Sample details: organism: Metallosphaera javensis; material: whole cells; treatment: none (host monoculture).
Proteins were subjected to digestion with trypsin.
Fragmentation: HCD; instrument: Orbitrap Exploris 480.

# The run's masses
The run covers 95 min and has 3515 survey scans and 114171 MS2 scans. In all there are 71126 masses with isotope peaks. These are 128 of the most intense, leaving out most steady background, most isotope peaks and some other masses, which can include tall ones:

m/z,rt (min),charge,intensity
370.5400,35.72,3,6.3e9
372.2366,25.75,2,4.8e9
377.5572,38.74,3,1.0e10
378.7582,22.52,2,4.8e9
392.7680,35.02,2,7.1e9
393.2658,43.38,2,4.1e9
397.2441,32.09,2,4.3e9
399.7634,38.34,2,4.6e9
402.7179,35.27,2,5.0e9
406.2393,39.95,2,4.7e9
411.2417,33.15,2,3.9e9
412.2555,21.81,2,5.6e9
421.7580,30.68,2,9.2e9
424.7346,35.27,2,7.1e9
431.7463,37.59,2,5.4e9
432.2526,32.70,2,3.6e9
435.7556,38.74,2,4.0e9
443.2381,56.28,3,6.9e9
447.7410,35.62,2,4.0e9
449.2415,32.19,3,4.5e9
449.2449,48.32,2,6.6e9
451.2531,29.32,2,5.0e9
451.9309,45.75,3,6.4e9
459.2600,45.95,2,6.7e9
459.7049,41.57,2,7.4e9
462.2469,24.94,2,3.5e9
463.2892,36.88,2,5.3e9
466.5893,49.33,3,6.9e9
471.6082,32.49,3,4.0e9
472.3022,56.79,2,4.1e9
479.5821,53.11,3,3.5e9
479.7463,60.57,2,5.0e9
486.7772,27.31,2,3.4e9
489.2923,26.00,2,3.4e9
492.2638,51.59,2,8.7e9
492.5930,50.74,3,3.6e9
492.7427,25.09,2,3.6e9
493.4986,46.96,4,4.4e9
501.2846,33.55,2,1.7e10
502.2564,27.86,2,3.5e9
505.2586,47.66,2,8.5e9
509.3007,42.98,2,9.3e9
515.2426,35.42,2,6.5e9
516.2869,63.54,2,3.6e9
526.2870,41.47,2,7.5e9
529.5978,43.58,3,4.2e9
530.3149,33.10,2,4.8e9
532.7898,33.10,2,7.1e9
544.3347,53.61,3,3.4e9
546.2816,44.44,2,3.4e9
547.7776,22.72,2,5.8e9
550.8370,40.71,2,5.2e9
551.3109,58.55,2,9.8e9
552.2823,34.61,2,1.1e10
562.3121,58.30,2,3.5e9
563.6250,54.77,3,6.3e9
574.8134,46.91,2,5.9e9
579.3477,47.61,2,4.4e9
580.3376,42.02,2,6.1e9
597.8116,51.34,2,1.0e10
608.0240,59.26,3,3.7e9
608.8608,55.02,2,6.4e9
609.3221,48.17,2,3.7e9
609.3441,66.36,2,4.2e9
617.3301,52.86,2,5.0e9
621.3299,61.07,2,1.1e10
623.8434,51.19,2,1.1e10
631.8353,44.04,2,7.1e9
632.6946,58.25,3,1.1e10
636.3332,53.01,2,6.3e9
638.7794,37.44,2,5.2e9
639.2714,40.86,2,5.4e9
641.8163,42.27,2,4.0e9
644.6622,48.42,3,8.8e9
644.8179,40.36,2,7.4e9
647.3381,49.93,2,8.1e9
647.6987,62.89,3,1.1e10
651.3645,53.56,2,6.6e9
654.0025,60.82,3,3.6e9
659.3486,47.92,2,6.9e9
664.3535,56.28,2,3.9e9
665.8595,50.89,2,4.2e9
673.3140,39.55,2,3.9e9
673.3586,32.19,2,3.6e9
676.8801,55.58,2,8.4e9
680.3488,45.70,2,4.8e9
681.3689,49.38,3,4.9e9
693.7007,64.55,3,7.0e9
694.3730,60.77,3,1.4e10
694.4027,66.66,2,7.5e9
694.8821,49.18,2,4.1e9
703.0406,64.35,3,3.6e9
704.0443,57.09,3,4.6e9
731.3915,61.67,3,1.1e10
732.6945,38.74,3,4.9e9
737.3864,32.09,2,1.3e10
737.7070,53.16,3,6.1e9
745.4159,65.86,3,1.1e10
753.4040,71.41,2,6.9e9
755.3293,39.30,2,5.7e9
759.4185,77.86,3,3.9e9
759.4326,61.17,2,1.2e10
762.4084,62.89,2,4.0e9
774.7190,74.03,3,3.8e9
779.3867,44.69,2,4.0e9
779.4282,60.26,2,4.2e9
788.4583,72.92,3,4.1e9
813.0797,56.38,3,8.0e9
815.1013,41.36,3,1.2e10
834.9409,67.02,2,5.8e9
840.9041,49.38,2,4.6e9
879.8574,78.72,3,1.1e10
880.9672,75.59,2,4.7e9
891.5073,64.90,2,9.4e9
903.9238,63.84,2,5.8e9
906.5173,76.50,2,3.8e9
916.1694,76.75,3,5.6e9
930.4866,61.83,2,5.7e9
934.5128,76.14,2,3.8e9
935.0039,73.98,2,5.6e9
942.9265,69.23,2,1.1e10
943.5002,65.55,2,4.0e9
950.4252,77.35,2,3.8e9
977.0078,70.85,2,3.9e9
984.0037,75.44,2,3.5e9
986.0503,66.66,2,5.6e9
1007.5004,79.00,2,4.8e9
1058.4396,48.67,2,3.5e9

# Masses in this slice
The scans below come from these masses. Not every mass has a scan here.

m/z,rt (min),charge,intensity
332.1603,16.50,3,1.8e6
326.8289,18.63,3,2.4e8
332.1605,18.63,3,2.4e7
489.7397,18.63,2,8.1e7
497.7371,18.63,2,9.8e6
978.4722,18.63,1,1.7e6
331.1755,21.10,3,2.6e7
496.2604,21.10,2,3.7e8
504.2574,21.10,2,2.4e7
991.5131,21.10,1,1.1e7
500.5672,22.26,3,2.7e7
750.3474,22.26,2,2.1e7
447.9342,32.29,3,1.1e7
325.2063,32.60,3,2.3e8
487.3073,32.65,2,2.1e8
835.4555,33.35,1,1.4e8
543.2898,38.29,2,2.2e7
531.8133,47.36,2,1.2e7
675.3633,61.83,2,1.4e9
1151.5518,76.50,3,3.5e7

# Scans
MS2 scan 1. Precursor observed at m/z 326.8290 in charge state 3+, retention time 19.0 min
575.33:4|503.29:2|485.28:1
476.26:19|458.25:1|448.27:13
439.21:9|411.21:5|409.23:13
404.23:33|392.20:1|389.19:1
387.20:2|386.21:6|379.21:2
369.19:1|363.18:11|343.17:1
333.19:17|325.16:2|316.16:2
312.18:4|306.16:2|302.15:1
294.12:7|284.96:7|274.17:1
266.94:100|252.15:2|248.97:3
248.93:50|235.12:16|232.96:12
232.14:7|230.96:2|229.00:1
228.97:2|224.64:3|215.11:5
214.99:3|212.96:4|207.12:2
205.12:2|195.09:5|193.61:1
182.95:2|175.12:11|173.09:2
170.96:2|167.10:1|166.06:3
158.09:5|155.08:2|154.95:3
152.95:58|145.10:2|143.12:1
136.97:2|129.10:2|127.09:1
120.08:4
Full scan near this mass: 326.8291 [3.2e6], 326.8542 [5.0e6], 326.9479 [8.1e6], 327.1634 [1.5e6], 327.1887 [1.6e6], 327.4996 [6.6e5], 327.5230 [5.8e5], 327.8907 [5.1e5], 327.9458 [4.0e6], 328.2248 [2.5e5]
Ions assigned: 409.23 = y3, 175.12 = y1, 439.21 = b4, 195.09 = b2, 158.09 = y1-NH3, 411.21 = a4, 120.08 = immonium F, 312.18 = y2, 205.12 = y3(2+), 392.20 = y3-NH3
Peptide call: HGPFMPHR (prob. 0.90)

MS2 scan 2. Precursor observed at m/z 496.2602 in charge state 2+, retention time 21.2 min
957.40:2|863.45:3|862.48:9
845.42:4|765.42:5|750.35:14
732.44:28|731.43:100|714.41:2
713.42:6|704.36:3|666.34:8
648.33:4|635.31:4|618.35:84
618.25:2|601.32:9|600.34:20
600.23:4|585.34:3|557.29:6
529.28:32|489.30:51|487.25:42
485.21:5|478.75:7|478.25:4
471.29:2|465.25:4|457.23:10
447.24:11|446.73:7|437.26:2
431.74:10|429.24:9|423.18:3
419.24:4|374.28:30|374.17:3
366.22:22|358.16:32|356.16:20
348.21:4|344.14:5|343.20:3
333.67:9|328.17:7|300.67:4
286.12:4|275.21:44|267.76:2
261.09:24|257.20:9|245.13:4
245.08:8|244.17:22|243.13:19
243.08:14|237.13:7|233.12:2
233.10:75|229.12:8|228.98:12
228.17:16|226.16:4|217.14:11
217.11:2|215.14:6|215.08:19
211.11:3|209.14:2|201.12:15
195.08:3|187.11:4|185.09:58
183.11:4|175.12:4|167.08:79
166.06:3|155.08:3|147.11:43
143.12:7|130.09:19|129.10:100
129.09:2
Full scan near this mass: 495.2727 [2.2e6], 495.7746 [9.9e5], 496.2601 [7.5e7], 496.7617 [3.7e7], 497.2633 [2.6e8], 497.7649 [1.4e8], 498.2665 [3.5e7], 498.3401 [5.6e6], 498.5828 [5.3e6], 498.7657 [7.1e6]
Ions assigned: 129.10 = y1-H2O, 731.43 = y6, 618.35 = y5, 233.10 = a2, 489.30 = y4, 275.21 = y2, 147.11 = y1, 487.25 = p-H2O(2+), 358.16 = LED internal, 374.28 = y3, 261.09 = b2, 366.22 = y6(2+), 600.34 = y5-H2O, 356.16 = b3-H2O, 130.09 = y1-NH3, 243.13 = LE internal, 228.17 = VK internal, 243.08 = b2-H2O, 217.14 = ML-CO internal, 431.74 = y7(2+), 457.23 = LEDV internal, 601.32 = y5-NH3, 862.48 = y7, 257.20 = y2-H2O, 245.08 = ED internal, 713.42 = y6-H2O, 215.14 = LE-CO internal, 344.14 = EDV internal, 485.21 = b4-H2O, 600.23 = b5-H2O, 245.13 = ML internal, 300.67 = y5-H2O(2+), 374.17 = b3, 343.20 = DVK internal, 471.29 = y4-H2O, 618.25 = b5
Peptide call: EMLEDVKK (prob. 0.99)

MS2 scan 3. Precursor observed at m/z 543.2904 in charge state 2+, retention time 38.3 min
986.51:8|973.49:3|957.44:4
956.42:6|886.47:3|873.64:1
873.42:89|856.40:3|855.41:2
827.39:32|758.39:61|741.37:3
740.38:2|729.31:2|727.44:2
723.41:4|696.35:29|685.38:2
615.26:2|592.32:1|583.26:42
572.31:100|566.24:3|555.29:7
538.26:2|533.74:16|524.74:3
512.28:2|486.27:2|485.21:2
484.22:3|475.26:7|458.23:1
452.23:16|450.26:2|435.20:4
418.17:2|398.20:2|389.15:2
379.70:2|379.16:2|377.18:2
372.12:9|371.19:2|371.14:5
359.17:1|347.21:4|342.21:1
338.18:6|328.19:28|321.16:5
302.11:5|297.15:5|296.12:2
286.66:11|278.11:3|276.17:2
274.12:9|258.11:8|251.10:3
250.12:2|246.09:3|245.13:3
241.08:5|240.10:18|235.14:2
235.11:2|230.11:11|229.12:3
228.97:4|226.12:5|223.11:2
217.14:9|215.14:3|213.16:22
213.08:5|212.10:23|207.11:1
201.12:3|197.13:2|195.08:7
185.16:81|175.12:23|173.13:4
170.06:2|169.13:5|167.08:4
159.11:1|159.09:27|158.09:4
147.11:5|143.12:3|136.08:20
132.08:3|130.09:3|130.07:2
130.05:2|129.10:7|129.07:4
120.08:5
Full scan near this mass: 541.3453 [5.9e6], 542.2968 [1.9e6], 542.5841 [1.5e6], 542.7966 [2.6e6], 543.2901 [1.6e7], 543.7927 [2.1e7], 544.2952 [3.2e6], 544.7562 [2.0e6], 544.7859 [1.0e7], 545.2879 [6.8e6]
Ions assigned: 572.31 = y5, 873.42 = y7, 185.16 = a2, 758.39 = y6, 328.19 = b3, 159.09 = immonium W, 175.12 = y1, 213.16 = b2, 286.66 = y5(2+), 274.12 = DW-CO internal, 986.51 = y8, 555.29 = y5-NH3, 475.26 = y4, 226.12 = PQ internal, 302.11 = DW internal, 297.15 = PQA internal, 158.09 = y1-NH3, 347.21 = y3, 201.12 = ID-CO internal, 741.37 = y6-NH3, 229.12 = ID internal, 856.40 = y7-NH3, 855.41 = y7-H2O, 379.70 = y6(2+), 371.19 = y6-NH3(2+), 740.38 = y6-H2O, 276.17 = y2, 398.20 = PQAT internal, 458.23 = y4-NH3
Peptide call: VIDWPQATR (prob. 0.99)

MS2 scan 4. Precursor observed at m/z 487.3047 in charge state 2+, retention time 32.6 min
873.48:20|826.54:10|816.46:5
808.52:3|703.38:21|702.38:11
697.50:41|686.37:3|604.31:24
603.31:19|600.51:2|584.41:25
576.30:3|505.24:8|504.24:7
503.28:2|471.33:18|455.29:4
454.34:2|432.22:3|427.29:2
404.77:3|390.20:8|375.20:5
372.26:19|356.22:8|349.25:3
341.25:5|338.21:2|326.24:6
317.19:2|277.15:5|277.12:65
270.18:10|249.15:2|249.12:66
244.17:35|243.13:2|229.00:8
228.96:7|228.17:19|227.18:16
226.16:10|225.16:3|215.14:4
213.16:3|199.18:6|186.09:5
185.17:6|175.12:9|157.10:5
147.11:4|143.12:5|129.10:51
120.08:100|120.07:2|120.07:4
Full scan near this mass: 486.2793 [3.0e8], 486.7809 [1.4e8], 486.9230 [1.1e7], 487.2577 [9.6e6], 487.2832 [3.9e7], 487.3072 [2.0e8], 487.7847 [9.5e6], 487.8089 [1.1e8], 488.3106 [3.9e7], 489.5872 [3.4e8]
Ions assigned: 120.08 = immonium F, 249.12 = a2, 277.12 = b2, 129.10 = y1-H2O, 697.50 = y6, 244.17 = y2, 584.41 = y5, 228.17 = VK internal, 372.26 = y3, 471.33 = y4, 227.18 = IL internal, 826.54 = y7, 226.16 = y2-H2O, 390.20 = b3, 356.22 = EIL internal, 185.17 = LV-CO internal, 326.24 = ILV internal, 199.18 = IL-CO internal, 341.25 = LVK internal, 455.29 = EILV internal, 147.11 = y1, 215.14 = EI-CO internal, 213.16 = LV internal, 349.25 = y6(2+), 404.77 = y7-H2O(2+), 808.52 = y7-H2O, 338.21 = EIL-H2O internal, 454.34 = ILVK internal, 503.28 = b4, 243.13 = EI internal
Peptide call: FEILVKPK (prob. 0.90)

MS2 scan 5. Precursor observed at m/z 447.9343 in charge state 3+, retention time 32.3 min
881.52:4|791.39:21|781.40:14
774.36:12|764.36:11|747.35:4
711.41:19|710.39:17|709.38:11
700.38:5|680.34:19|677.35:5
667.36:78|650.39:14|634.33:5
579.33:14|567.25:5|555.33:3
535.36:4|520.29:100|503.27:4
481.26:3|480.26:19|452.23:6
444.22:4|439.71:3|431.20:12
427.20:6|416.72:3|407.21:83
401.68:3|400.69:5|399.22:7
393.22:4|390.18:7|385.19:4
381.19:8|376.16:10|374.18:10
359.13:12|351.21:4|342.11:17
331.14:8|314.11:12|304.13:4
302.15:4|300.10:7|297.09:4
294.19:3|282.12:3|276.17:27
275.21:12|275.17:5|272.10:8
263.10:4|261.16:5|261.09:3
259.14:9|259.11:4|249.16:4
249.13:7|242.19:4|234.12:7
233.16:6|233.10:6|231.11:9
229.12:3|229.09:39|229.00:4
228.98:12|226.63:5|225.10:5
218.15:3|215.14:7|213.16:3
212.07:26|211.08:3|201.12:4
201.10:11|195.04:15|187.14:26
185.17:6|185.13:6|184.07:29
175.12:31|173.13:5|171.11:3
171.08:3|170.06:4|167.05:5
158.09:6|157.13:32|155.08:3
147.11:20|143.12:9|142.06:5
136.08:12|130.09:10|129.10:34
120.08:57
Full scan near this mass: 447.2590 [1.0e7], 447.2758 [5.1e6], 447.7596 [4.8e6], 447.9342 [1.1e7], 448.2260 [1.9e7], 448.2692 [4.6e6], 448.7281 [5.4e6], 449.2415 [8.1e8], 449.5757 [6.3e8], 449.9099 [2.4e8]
Ions assigned: 120.08 = immonium F, 129.10 = y1-H2O, 147.11 = y1, 480.26 = b5, 650.39 = y5, 579.33 = b6, 275.21 = y2, 130.09 = y1-NH3, 381.19 = b4, 535.36 = y4
Peptide call: VSHGVVIDFIKK (prob. 0.85); alternatively other (prob. 0.15)
Probable co-eluting peptide: NNFLMTR/2 at m/z 448.23, with 175.12 = y1, 229.09 = b2, 276.17 = y2, 407.21 = y3, 520.29 = y4, 667.36 = y5, 781.40 = y6

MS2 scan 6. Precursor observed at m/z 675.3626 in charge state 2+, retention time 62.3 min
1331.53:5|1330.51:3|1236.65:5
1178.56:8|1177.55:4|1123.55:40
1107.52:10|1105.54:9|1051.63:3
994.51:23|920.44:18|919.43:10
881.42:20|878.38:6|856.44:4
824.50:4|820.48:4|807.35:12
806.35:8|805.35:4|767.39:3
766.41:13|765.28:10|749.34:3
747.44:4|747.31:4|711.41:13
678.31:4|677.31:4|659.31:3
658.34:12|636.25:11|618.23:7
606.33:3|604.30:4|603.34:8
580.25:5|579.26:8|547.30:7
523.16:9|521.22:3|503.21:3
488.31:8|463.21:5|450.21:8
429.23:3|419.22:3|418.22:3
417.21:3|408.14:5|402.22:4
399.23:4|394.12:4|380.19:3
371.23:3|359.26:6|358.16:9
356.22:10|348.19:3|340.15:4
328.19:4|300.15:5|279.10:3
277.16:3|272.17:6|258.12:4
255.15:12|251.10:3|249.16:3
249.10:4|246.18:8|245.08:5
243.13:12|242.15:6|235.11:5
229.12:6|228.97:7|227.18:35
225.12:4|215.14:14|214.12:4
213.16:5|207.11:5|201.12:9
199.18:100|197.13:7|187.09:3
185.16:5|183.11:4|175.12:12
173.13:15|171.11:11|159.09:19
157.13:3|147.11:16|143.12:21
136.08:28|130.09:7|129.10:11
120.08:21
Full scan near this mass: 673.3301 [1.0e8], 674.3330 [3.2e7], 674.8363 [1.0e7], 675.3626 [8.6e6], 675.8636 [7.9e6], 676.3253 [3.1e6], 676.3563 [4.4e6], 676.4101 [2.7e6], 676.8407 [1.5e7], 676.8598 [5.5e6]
Ions assigned: 199.18 = a2, 1123.55 = y9, 227.18 = b2, 136.08 = immonium Y, 994.51 = y8, 881.42 = y7, 147.11 = y1, 766.41 = y6, 129.10 = y1-H2O, 356.22 = b3, 358.16 = ELD internal, 523.16 = DYDE internal, 1105.54 = y9-H2O, 246.18 = y2, 488.31 = y4, 603.34 = y5, 130.09 = y1-NH3, 359.26 = y3, 408.14 = YDE internal, 1236.65 = y10, 394.12 = DYD internal, 340.15 = ELD-H2O internal, 521.22 = ELDY internal
Peptide call: LIELDYDEIVK (prob. 0.99)

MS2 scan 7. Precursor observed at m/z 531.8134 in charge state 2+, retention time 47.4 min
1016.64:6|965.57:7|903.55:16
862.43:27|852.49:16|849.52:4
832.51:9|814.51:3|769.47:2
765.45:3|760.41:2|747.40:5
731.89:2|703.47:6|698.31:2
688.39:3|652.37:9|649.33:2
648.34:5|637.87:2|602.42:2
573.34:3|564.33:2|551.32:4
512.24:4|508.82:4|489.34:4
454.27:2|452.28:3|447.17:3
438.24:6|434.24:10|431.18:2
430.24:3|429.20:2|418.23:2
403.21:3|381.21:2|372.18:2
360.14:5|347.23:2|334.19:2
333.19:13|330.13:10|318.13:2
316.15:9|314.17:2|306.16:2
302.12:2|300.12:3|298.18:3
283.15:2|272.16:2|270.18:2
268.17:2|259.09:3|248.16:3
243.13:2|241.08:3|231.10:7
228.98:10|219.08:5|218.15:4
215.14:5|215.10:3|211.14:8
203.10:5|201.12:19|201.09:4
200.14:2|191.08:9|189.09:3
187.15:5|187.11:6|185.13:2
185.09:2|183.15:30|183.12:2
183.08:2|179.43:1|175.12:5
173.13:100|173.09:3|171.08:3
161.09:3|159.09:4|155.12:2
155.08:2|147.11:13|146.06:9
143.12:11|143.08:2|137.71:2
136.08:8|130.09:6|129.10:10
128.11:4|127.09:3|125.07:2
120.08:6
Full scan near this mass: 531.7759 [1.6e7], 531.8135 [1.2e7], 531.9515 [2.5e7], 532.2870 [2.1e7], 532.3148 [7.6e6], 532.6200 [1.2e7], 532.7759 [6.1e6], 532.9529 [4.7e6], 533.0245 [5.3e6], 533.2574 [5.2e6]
Ions assigned: 183.15 = a2, 201.12 = y2-NH3, 852.49 = y8, 147.11 = y1, 129.10 = y1-H2O, 652.37 = y6, 136.08 = immonium Y, 211.14 = b2, 965.57 = y9, 130.09 = y1-NH3, 438.24 = y4, 218.15 = y2, 551.32 = y5, 298.18 = b3, 765.45 = y7, 200.14 = y2-H2O, 272.16 = TLG internal, 381.21 = y3, 270.18 = a3, 418.23 = y8-NH3(2+)
Peptide call: PLSITLGYAK (prob. 0.99)

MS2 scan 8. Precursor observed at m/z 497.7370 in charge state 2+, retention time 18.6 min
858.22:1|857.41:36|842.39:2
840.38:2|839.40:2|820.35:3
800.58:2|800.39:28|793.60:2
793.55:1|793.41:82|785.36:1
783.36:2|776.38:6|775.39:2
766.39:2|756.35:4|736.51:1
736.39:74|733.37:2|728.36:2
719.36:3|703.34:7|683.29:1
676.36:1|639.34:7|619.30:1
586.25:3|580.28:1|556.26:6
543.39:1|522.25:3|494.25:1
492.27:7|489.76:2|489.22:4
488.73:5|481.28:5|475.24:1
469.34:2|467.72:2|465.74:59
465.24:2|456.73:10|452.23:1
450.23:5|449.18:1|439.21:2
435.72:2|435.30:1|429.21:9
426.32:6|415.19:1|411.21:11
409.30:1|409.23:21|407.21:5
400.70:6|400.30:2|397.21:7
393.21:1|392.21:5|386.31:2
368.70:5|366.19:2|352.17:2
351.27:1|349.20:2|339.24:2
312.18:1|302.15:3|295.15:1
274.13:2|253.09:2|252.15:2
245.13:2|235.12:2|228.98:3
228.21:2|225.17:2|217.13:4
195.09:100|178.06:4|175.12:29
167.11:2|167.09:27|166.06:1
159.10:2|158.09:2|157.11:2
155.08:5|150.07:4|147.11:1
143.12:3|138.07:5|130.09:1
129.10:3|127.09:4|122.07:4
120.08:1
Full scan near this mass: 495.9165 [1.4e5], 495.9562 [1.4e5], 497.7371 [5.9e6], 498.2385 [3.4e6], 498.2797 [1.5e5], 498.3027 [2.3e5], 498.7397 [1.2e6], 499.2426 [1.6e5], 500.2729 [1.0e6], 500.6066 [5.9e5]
Compared with scan 1, the neutral mass is about 15.99 Da heavier. Shared peaks include that scan's b2, b4, y1, y2 and y3.
Ions assigned: 195.09 = b2, 793.41 = y7-CH4SO, 736.39 = y6-CH4SO, 465.74 = p-CH4SO(2+), 857.41 = y7, 175.12 = y1, 800.39 = y6, 167.09 = a2, 409.23 = y3, 411.21 = a4, 429.21 = y7(2+), 397.21 = y7-CH4SO(2+), 639.34 = y5-CH4SO, 703.34 = y5, 492.27 = y4-CH4SO, 556.26 = y4, 400.70 = y6(2+), 488.73 = p-H2O(2+), 155.08 = GP internal, 368.70 = y6-CH4SO(2+), 127.09 = GP-CO internal, 756.35 = b7-CH4SO, 489.22 = p-NH3(2+), 217.13 = PF-CO internal, 302.15 = GPF internal, 522.25 = b5-CH4SO, 820.35 = b7, 586.25 = b5, 439.21 = b4, 158.09 = y1-NH3, 840.38 = y7-NH3, 783.36 = y6-NH3, 245.13 = PF internal, 352.17 = y5(2+), 274.13 = b3-H2O, 235.12 = PH internal, 157.11 = y1-H2O, 449.18 = GPFM(+15.99) internal, 619.30 = b6-CH4SO, 295.15 = y2-NH3, 312.18 = y2, 120.08 = immonium F, 683.29 = b6
Peptide call: HGPFM(+15.99)PHR (prob. 0.99)

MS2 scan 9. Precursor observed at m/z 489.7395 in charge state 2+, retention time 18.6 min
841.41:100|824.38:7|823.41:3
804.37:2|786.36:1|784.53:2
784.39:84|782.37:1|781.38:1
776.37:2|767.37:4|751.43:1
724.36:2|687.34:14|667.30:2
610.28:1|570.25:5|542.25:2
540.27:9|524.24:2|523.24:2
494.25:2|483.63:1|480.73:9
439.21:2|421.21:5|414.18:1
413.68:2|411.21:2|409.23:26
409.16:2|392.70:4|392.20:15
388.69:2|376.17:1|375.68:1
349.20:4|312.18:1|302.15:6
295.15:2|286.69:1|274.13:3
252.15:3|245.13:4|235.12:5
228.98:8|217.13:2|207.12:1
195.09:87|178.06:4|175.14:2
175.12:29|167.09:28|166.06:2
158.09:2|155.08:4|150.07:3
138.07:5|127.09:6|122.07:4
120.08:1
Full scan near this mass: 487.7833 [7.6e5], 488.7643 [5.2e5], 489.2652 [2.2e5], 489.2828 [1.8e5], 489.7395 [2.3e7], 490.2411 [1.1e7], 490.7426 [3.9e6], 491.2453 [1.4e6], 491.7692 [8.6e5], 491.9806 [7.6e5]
Same neutral mass as scan 1, in a different charge state and at about the same time. Recurring here: that scan's b2, b4, y1, y2 and y3.
Ions assigned: 841.41 = y7, 195.09 = b2, 784.39 = y6, 175.12 = y1, 167.09 = a2, 409.23 = y3, 392.20 = y3-NH3, 687.34 = y5, 540.27 = y4, 480.73 = p-H2O(2+), 824.38 = y7-NH3, 302.15 = GPF internal, 127.09 = GP-CO internal, 235.12 = PH internal, 570.25 = b5, 421.21 = y7(2+), 392.70 = y6(2+), 155.08 = GP internal, 245.13 = PF internal, 767.37 = y6-NH3, 274.13 = b3-H2O, 667.30 = b6, 804.37 = b7, 542.25 = a5, 158.09 = y1-NH3, 217.13 = PF-CO internal, 439.21 = b4, 295.15 = y2-NH3, 776.37 = a7, 523.24 = y4-NH3, 207.12 = PH-CO internal, 120.08 = immonium F, 312.18 = y2, 376.17 = PFM internal, 610.28 = PFMPH internal
Peptide call: HGPFMPHR (prob. 0.99)

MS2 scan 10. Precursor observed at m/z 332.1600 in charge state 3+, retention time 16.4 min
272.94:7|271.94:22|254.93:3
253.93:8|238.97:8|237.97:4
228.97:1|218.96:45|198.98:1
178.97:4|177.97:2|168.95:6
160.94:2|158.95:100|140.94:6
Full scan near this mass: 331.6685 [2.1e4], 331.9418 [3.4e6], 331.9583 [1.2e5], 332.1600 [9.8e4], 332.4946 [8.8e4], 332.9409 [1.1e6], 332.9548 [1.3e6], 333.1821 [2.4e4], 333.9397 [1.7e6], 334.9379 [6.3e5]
Ions assigned: nothing assigned
Peptide call: HGPFM(+15.99)PHR (prob. 0.60); alternatively other (prob. 0.40)

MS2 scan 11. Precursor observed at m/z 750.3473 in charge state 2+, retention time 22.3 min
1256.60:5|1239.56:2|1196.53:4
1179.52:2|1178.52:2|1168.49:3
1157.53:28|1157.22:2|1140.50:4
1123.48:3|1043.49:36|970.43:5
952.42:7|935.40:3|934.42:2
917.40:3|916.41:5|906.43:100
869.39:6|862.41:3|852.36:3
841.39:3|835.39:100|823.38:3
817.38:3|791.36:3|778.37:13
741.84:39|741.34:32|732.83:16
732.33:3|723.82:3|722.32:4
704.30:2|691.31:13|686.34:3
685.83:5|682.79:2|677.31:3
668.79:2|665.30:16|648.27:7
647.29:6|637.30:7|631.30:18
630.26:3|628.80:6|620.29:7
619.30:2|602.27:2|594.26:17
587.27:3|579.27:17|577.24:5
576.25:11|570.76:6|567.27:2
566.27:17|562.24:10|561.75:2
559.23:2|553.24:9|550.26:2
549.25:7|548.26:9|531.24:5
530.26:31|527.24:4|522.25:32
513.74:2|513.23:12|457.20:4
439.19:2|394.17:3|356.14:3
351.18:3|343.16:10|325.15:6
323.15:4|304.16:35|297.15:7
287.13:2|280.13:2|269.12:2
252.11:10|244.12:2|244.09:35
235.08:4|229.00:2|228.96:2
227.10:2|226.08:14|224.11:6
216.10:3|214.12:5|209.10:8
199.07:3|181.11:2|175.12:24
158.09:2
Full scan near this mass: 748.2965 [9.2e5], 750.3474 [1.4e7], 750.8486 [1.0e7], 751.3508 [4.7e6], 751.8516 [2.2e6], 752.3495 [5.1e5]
Ions assigned: nothing assigned
Peptide call: unidentified

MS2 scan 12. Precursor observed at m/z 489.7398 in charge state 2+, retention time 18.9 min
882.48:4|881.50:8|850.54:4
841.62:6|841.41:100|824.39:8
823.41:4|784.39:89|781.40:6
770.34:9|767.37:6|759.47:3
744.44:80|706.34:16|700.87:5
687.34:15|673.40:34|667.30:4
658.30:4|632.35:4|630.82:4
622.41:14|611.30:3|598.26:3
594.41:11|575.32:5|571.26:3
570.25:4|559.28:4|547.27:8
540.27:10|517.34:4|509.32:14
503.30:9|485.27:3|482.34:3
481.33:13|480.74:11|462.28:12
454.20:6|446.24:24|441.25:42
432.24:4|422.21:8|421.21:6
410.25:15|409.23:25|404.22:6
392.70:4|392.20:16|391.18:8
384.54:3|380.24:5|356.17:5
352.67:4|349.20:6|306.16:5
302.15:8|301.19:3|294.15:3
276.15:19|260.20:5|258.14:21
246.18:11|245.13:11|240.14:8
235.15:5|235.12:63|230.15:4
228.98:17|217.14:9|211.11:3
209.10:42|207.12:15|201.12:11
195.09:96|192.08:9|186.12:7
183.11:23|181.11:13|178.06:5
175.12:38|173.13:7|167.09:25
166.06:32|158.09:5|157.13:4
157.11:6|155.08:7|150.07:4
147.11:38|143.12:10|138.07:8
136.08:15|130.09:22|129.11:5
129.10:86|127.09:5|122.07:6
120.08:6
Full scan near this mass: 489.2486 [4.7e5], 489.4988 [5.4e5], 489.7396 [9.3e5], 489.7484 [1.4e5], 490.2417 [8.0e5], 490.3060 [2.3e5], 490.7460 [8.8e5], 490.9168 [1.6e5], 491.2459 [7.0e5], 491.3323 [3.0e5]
The same neutral mass as scan 1, at another charge and at about the same time. Recurring here: scan 1's b2, y1 and y3.
Ions assigned: 841.41 = y7, 195.09 = b2, 784.39 = y6, 175.12 = y1, 409.23 = y3, 167.09 = a2, 392.20 = y3-NH3, 687.34 = y5, 480.74 = p-H2O(2+), 540.27 = y4, 824.39 = y7-NH3, 302.15 = GPF internal, 421.21 = y7(2+), 120.08 = immonium F, 157.11 = y1-H2O, 767.37 = y6-NH3, 129.11 = immonium R, 158.09 = y1-NH3, 392.70 = y6(2+), 570.25 = b5, 667.30 = b6
Peptide call: HGPFMPHR (prob. 0.99)

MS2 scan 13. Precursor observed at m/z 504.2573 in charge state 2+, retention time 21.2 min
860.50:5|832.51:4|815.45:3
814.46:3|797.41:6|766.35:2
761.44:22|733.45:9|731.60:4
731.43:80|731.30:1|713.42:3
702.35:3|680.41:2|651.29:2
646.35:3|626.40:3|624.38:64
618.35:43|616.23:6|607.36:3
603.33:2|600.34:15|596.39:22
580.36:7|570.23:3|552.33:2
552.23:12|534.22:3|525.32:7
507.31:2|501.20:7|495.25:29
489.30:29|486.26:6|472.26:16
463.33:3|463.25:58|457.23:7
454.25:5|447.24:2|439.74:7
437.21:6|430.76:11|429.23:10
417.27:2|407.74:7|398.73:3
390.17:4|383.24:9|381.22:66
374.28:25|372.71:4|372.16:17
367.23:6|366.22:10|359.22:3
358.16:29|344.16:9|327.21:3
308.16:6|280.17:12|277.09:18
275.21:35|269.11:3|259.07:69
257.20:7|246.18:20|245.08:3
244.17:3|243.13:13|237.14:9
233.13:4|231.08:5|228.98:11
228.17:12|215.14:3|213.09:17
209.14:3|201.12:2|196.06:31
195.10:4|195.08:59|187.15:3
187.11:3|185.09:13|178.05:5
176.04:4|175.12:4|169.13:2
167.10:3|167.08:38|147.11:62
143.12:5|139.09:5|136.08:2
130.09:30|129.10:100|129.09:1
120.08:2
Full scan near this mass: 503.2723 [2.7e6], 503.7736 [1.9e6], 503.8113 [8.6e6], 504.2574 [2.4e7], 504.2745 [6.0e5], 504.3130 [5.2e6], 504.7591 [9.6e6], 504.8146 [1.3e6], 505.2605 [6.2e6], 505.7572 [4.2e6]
Relative to scan 2, the neutral mass is about 15.99 Da heavier. Recurring here: that scan's y1, y2, y3, y4, y5, y6 and y6(2+). Shifted by that mass: that scan's b2 to 277.09, b3 to 390.17.
Ions assigned: 129.10 = y1-H2O, 731.43 = y6, 259.07 = b2-H2O, 147.11 = y1, 618.35 = y5, 275.21 = y2, 130.09 = y1-NH3, 495.25 = p-H2O(2+), 489.30 = y4, 358.16 = LED internal, 374.28 = y3, 277.09 = b2, 372.16 = b3-H2O, 213.09 = b2-CH4SO, 600.34 = y5-H2O, 366.22 = y6(2+), 457.23 = LEDV internal, 257.20 = y2-H2O, 501.20 = b4-H2O, 616.23 = b5-H2O, 797.41 = b7-CH4SO, 390.17 = b3, 814.46 = y7-CH4SO, 713.42 = y6-H2O
Peptide call: EM(+15.99)LEDVKK (prob. 0.99)

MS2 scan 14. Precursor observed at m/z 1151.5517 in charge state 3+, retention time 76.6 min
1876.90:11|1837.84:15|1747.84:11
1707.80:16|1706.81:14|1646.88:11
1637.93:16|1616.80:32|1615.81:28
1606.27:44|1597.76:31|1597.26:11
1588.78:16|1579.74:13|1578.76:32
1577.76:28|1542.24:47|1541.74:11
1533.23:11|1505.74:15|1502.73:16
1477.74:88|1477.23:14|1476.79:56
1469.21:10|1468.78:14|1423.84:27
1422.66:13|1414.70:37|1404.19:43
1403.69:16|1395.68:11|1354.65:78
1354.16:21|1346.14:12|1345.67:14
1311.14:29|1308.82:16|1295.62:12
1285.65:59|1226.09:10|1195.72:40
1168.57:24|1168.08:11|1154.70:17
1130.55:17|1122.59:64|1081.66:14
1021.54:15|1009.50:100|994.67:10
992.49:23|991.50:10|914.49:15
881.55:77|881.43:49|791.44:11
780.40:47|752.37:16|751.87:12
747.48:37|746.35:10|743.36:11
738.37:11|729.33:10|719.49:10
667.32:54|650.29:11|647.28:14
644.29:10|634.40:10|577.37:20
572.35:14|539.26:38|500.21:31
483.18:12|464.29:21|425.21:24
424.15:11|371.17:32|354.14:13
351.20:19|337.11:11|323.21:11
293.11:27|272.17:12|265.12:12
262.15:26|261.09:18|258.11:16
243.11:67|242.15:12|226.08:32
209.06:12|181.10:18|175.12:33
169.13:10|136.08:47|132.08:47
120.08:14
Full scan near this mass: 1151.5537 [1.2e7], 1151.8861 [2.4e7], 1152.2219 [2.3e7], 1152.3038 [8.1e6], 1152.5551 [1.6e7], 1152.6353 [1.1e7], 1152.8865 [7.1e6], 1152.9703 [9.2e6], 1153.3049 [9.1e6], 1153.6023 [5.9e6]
Ions assigned: 1009.50 = y8, 243.11 = b2, 1122.59 = y9, 1285.65 = y10, 667.32 = y5, 780.40 = y6, 136.08 = immonium Y, 539.26 = y4, 1414.70 = y11, 175.12 = y1, 1616.80 = b14 isotope, 226.08 = b2-NH3, 371.17 = b3, 1578.76 = y12 isotope, 1597.76 = y26-NH3(2+) isotope, 1577.76 = y12, 1615.81 = b14, 293.11 = EY internal, 262.15 = y2, 425.21 = y3, 992.49 = y8-NH3, 1354.16 = y22(2+), 261.09 = ME internal, 752.37 = b13(2+) isotope, 1502.73 = b13, 1837.84 = y14, 1706.81 = y13, 120.08 = immonium F, 354.14 = b3-NH3, 242.15 = LQ internal, 265.12 = EY-CO internal, 751.87 = b13(2+), 424.15 = MEY internal, 1533.23 = y25-NH3(2+), 1597.26 = y26-NH3(2+), 1541.74 = y25(2+), 650.29 = y5-NH3, 729.33 = b6-NH3, 991.50 = y8-H2O, 746.35 = b6
Peptide call: NQQDFISAIDRDVIMEYEYLQTLQNYSR (prob. 0.99)

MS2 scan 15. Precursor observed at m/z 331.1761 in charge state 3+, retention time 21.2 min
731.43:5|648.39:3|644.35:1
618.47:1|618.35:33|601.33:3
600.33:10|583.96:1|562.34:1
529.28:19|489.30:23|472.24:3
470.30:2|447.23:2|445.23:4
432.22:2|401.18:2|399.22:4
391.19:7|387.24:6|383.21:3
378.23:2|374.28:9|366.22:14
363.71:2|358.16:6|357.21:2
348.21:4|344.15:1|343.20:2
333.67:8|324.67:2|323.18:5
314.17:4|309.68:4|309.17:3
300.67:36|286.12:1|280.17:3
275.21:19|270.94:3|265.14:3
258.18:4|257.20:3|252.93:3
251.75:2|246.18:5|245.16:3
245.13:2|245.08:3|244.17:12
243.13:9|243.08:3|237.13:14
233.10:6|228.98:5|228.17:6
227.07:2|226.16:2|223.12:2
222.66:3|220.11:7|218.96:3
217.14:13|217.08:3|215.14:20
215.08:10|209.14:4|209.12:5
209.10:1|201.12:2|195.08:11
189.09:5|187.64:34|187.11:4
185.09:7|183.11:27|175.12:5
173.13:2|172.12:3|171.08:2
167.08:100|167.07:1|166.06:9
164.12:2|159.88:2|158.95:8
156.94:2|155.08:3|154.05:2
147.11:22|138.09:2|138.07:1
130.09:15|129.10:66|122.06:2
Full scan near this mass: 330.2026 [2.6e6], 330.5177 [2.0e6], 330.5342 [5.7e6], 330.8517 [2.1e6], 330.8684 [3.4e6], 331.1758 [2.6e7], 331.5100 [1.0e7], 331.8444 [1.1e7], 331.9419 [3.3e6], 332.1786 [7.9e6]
The same neutral mass as scan 2, in a different charge state and at about the same time. Shared peaks include scan 2's y1, y2, y3, y4, y5, y6 and y6(2+).
Ions assigned: 129.10 = y1-H2O, 300.67 = y5-H2O(2+), 187.64 = y3(2+), 618.35 = y5, 489.30 = y4, 147.11 = y1, 275.21 = y2, 130.09 = y1-NH3, 366.22 = y6(2+), 600.33 = y5-H2O, 374.28 = y3, 233.10 = a2, 358.16 = LED internal, 731.43 = y6, 258.18 = y2-NH3, 309.68 = y5(2+), 257.20 = y2-H2O, 472.24 = EDVK internal, 245.16 = y4(2+), 243.08 = b2-H2O, 357.21 = y6-H2O(2+), 343.20 = DVK internal, 344.15 = EDV internal
Peptide call: EMLEDVKK (prob. 0.99)

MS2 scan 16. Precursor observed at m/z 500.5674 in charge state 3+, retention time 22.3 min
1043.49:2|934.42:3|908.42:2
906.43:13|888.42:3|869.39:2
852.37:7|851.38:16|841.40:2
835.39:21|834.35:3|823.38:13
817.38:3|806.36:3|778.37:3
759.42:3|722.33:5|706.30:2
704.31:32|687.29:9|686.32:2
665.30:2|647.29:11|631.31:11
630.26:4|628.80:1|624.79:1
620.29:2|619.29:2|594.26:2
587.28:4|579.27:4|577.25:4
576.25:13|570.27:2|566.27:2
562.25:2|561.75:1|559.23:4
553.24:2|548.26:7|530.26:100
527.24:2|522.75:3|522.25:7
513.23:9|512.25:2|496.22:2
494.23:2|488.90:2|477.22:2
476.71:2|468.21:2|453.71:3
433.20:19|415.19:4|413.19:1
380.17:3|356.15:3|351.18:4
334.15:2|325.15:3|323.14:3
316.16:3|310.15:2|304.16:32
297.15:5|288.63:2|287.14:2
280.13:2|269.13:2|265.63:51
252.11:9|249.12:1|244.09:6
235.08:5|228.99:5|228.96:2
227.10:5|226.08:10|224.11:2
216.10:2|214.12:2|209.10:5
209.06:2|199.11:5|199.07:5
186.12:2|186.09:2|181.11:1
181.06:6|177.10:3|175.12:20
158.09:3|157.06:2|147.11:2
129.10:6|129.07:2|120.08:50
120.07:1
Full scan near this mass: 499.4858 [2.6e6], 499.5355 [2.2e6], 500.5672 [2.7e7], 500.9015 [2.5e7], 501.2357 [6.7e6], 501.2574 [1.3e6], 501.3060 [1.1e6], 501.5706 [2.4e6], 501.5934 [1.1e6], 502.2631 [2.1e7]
Ions assigned: nothing assigned
Peptide call: unassigned

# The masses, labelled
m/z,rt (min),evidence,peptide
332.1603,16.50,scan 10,HGPFM(+15.99)PHR (uncertain)
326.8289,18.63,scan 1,HGPFMPHR
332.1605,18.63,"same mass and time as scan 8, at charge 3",HGPFM(+15.99)PHR
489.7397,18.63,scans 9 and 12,HGPFMPHR
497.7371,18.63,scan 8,HGPFM(+15.99)PHR
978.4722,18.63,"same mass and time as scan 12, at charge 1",HGPFMPHR
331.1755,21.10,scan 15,EMLEDVKK
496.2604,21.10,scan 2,EMLEDVKK
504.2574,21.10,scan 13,EM(+15.99)LEDVKK
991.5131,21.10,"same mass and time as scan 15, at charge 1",EMLEDVKK
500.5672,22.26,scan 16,unknown
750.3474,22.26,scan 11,unknown
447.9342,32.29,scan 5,VSHGVVIDFIKK
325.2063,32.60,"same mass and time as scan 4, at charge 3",FEILVKPK
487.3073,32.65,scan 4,FEILVKPK
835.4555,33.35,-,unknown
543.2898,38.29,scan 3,VIDWPQATR
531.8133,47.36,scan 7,PLSITLGYAK
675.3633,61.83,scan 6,LIELDYDEIVK
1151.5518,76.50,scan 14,NQQDFISAIDRDVIMEYEYLQTLQNYSR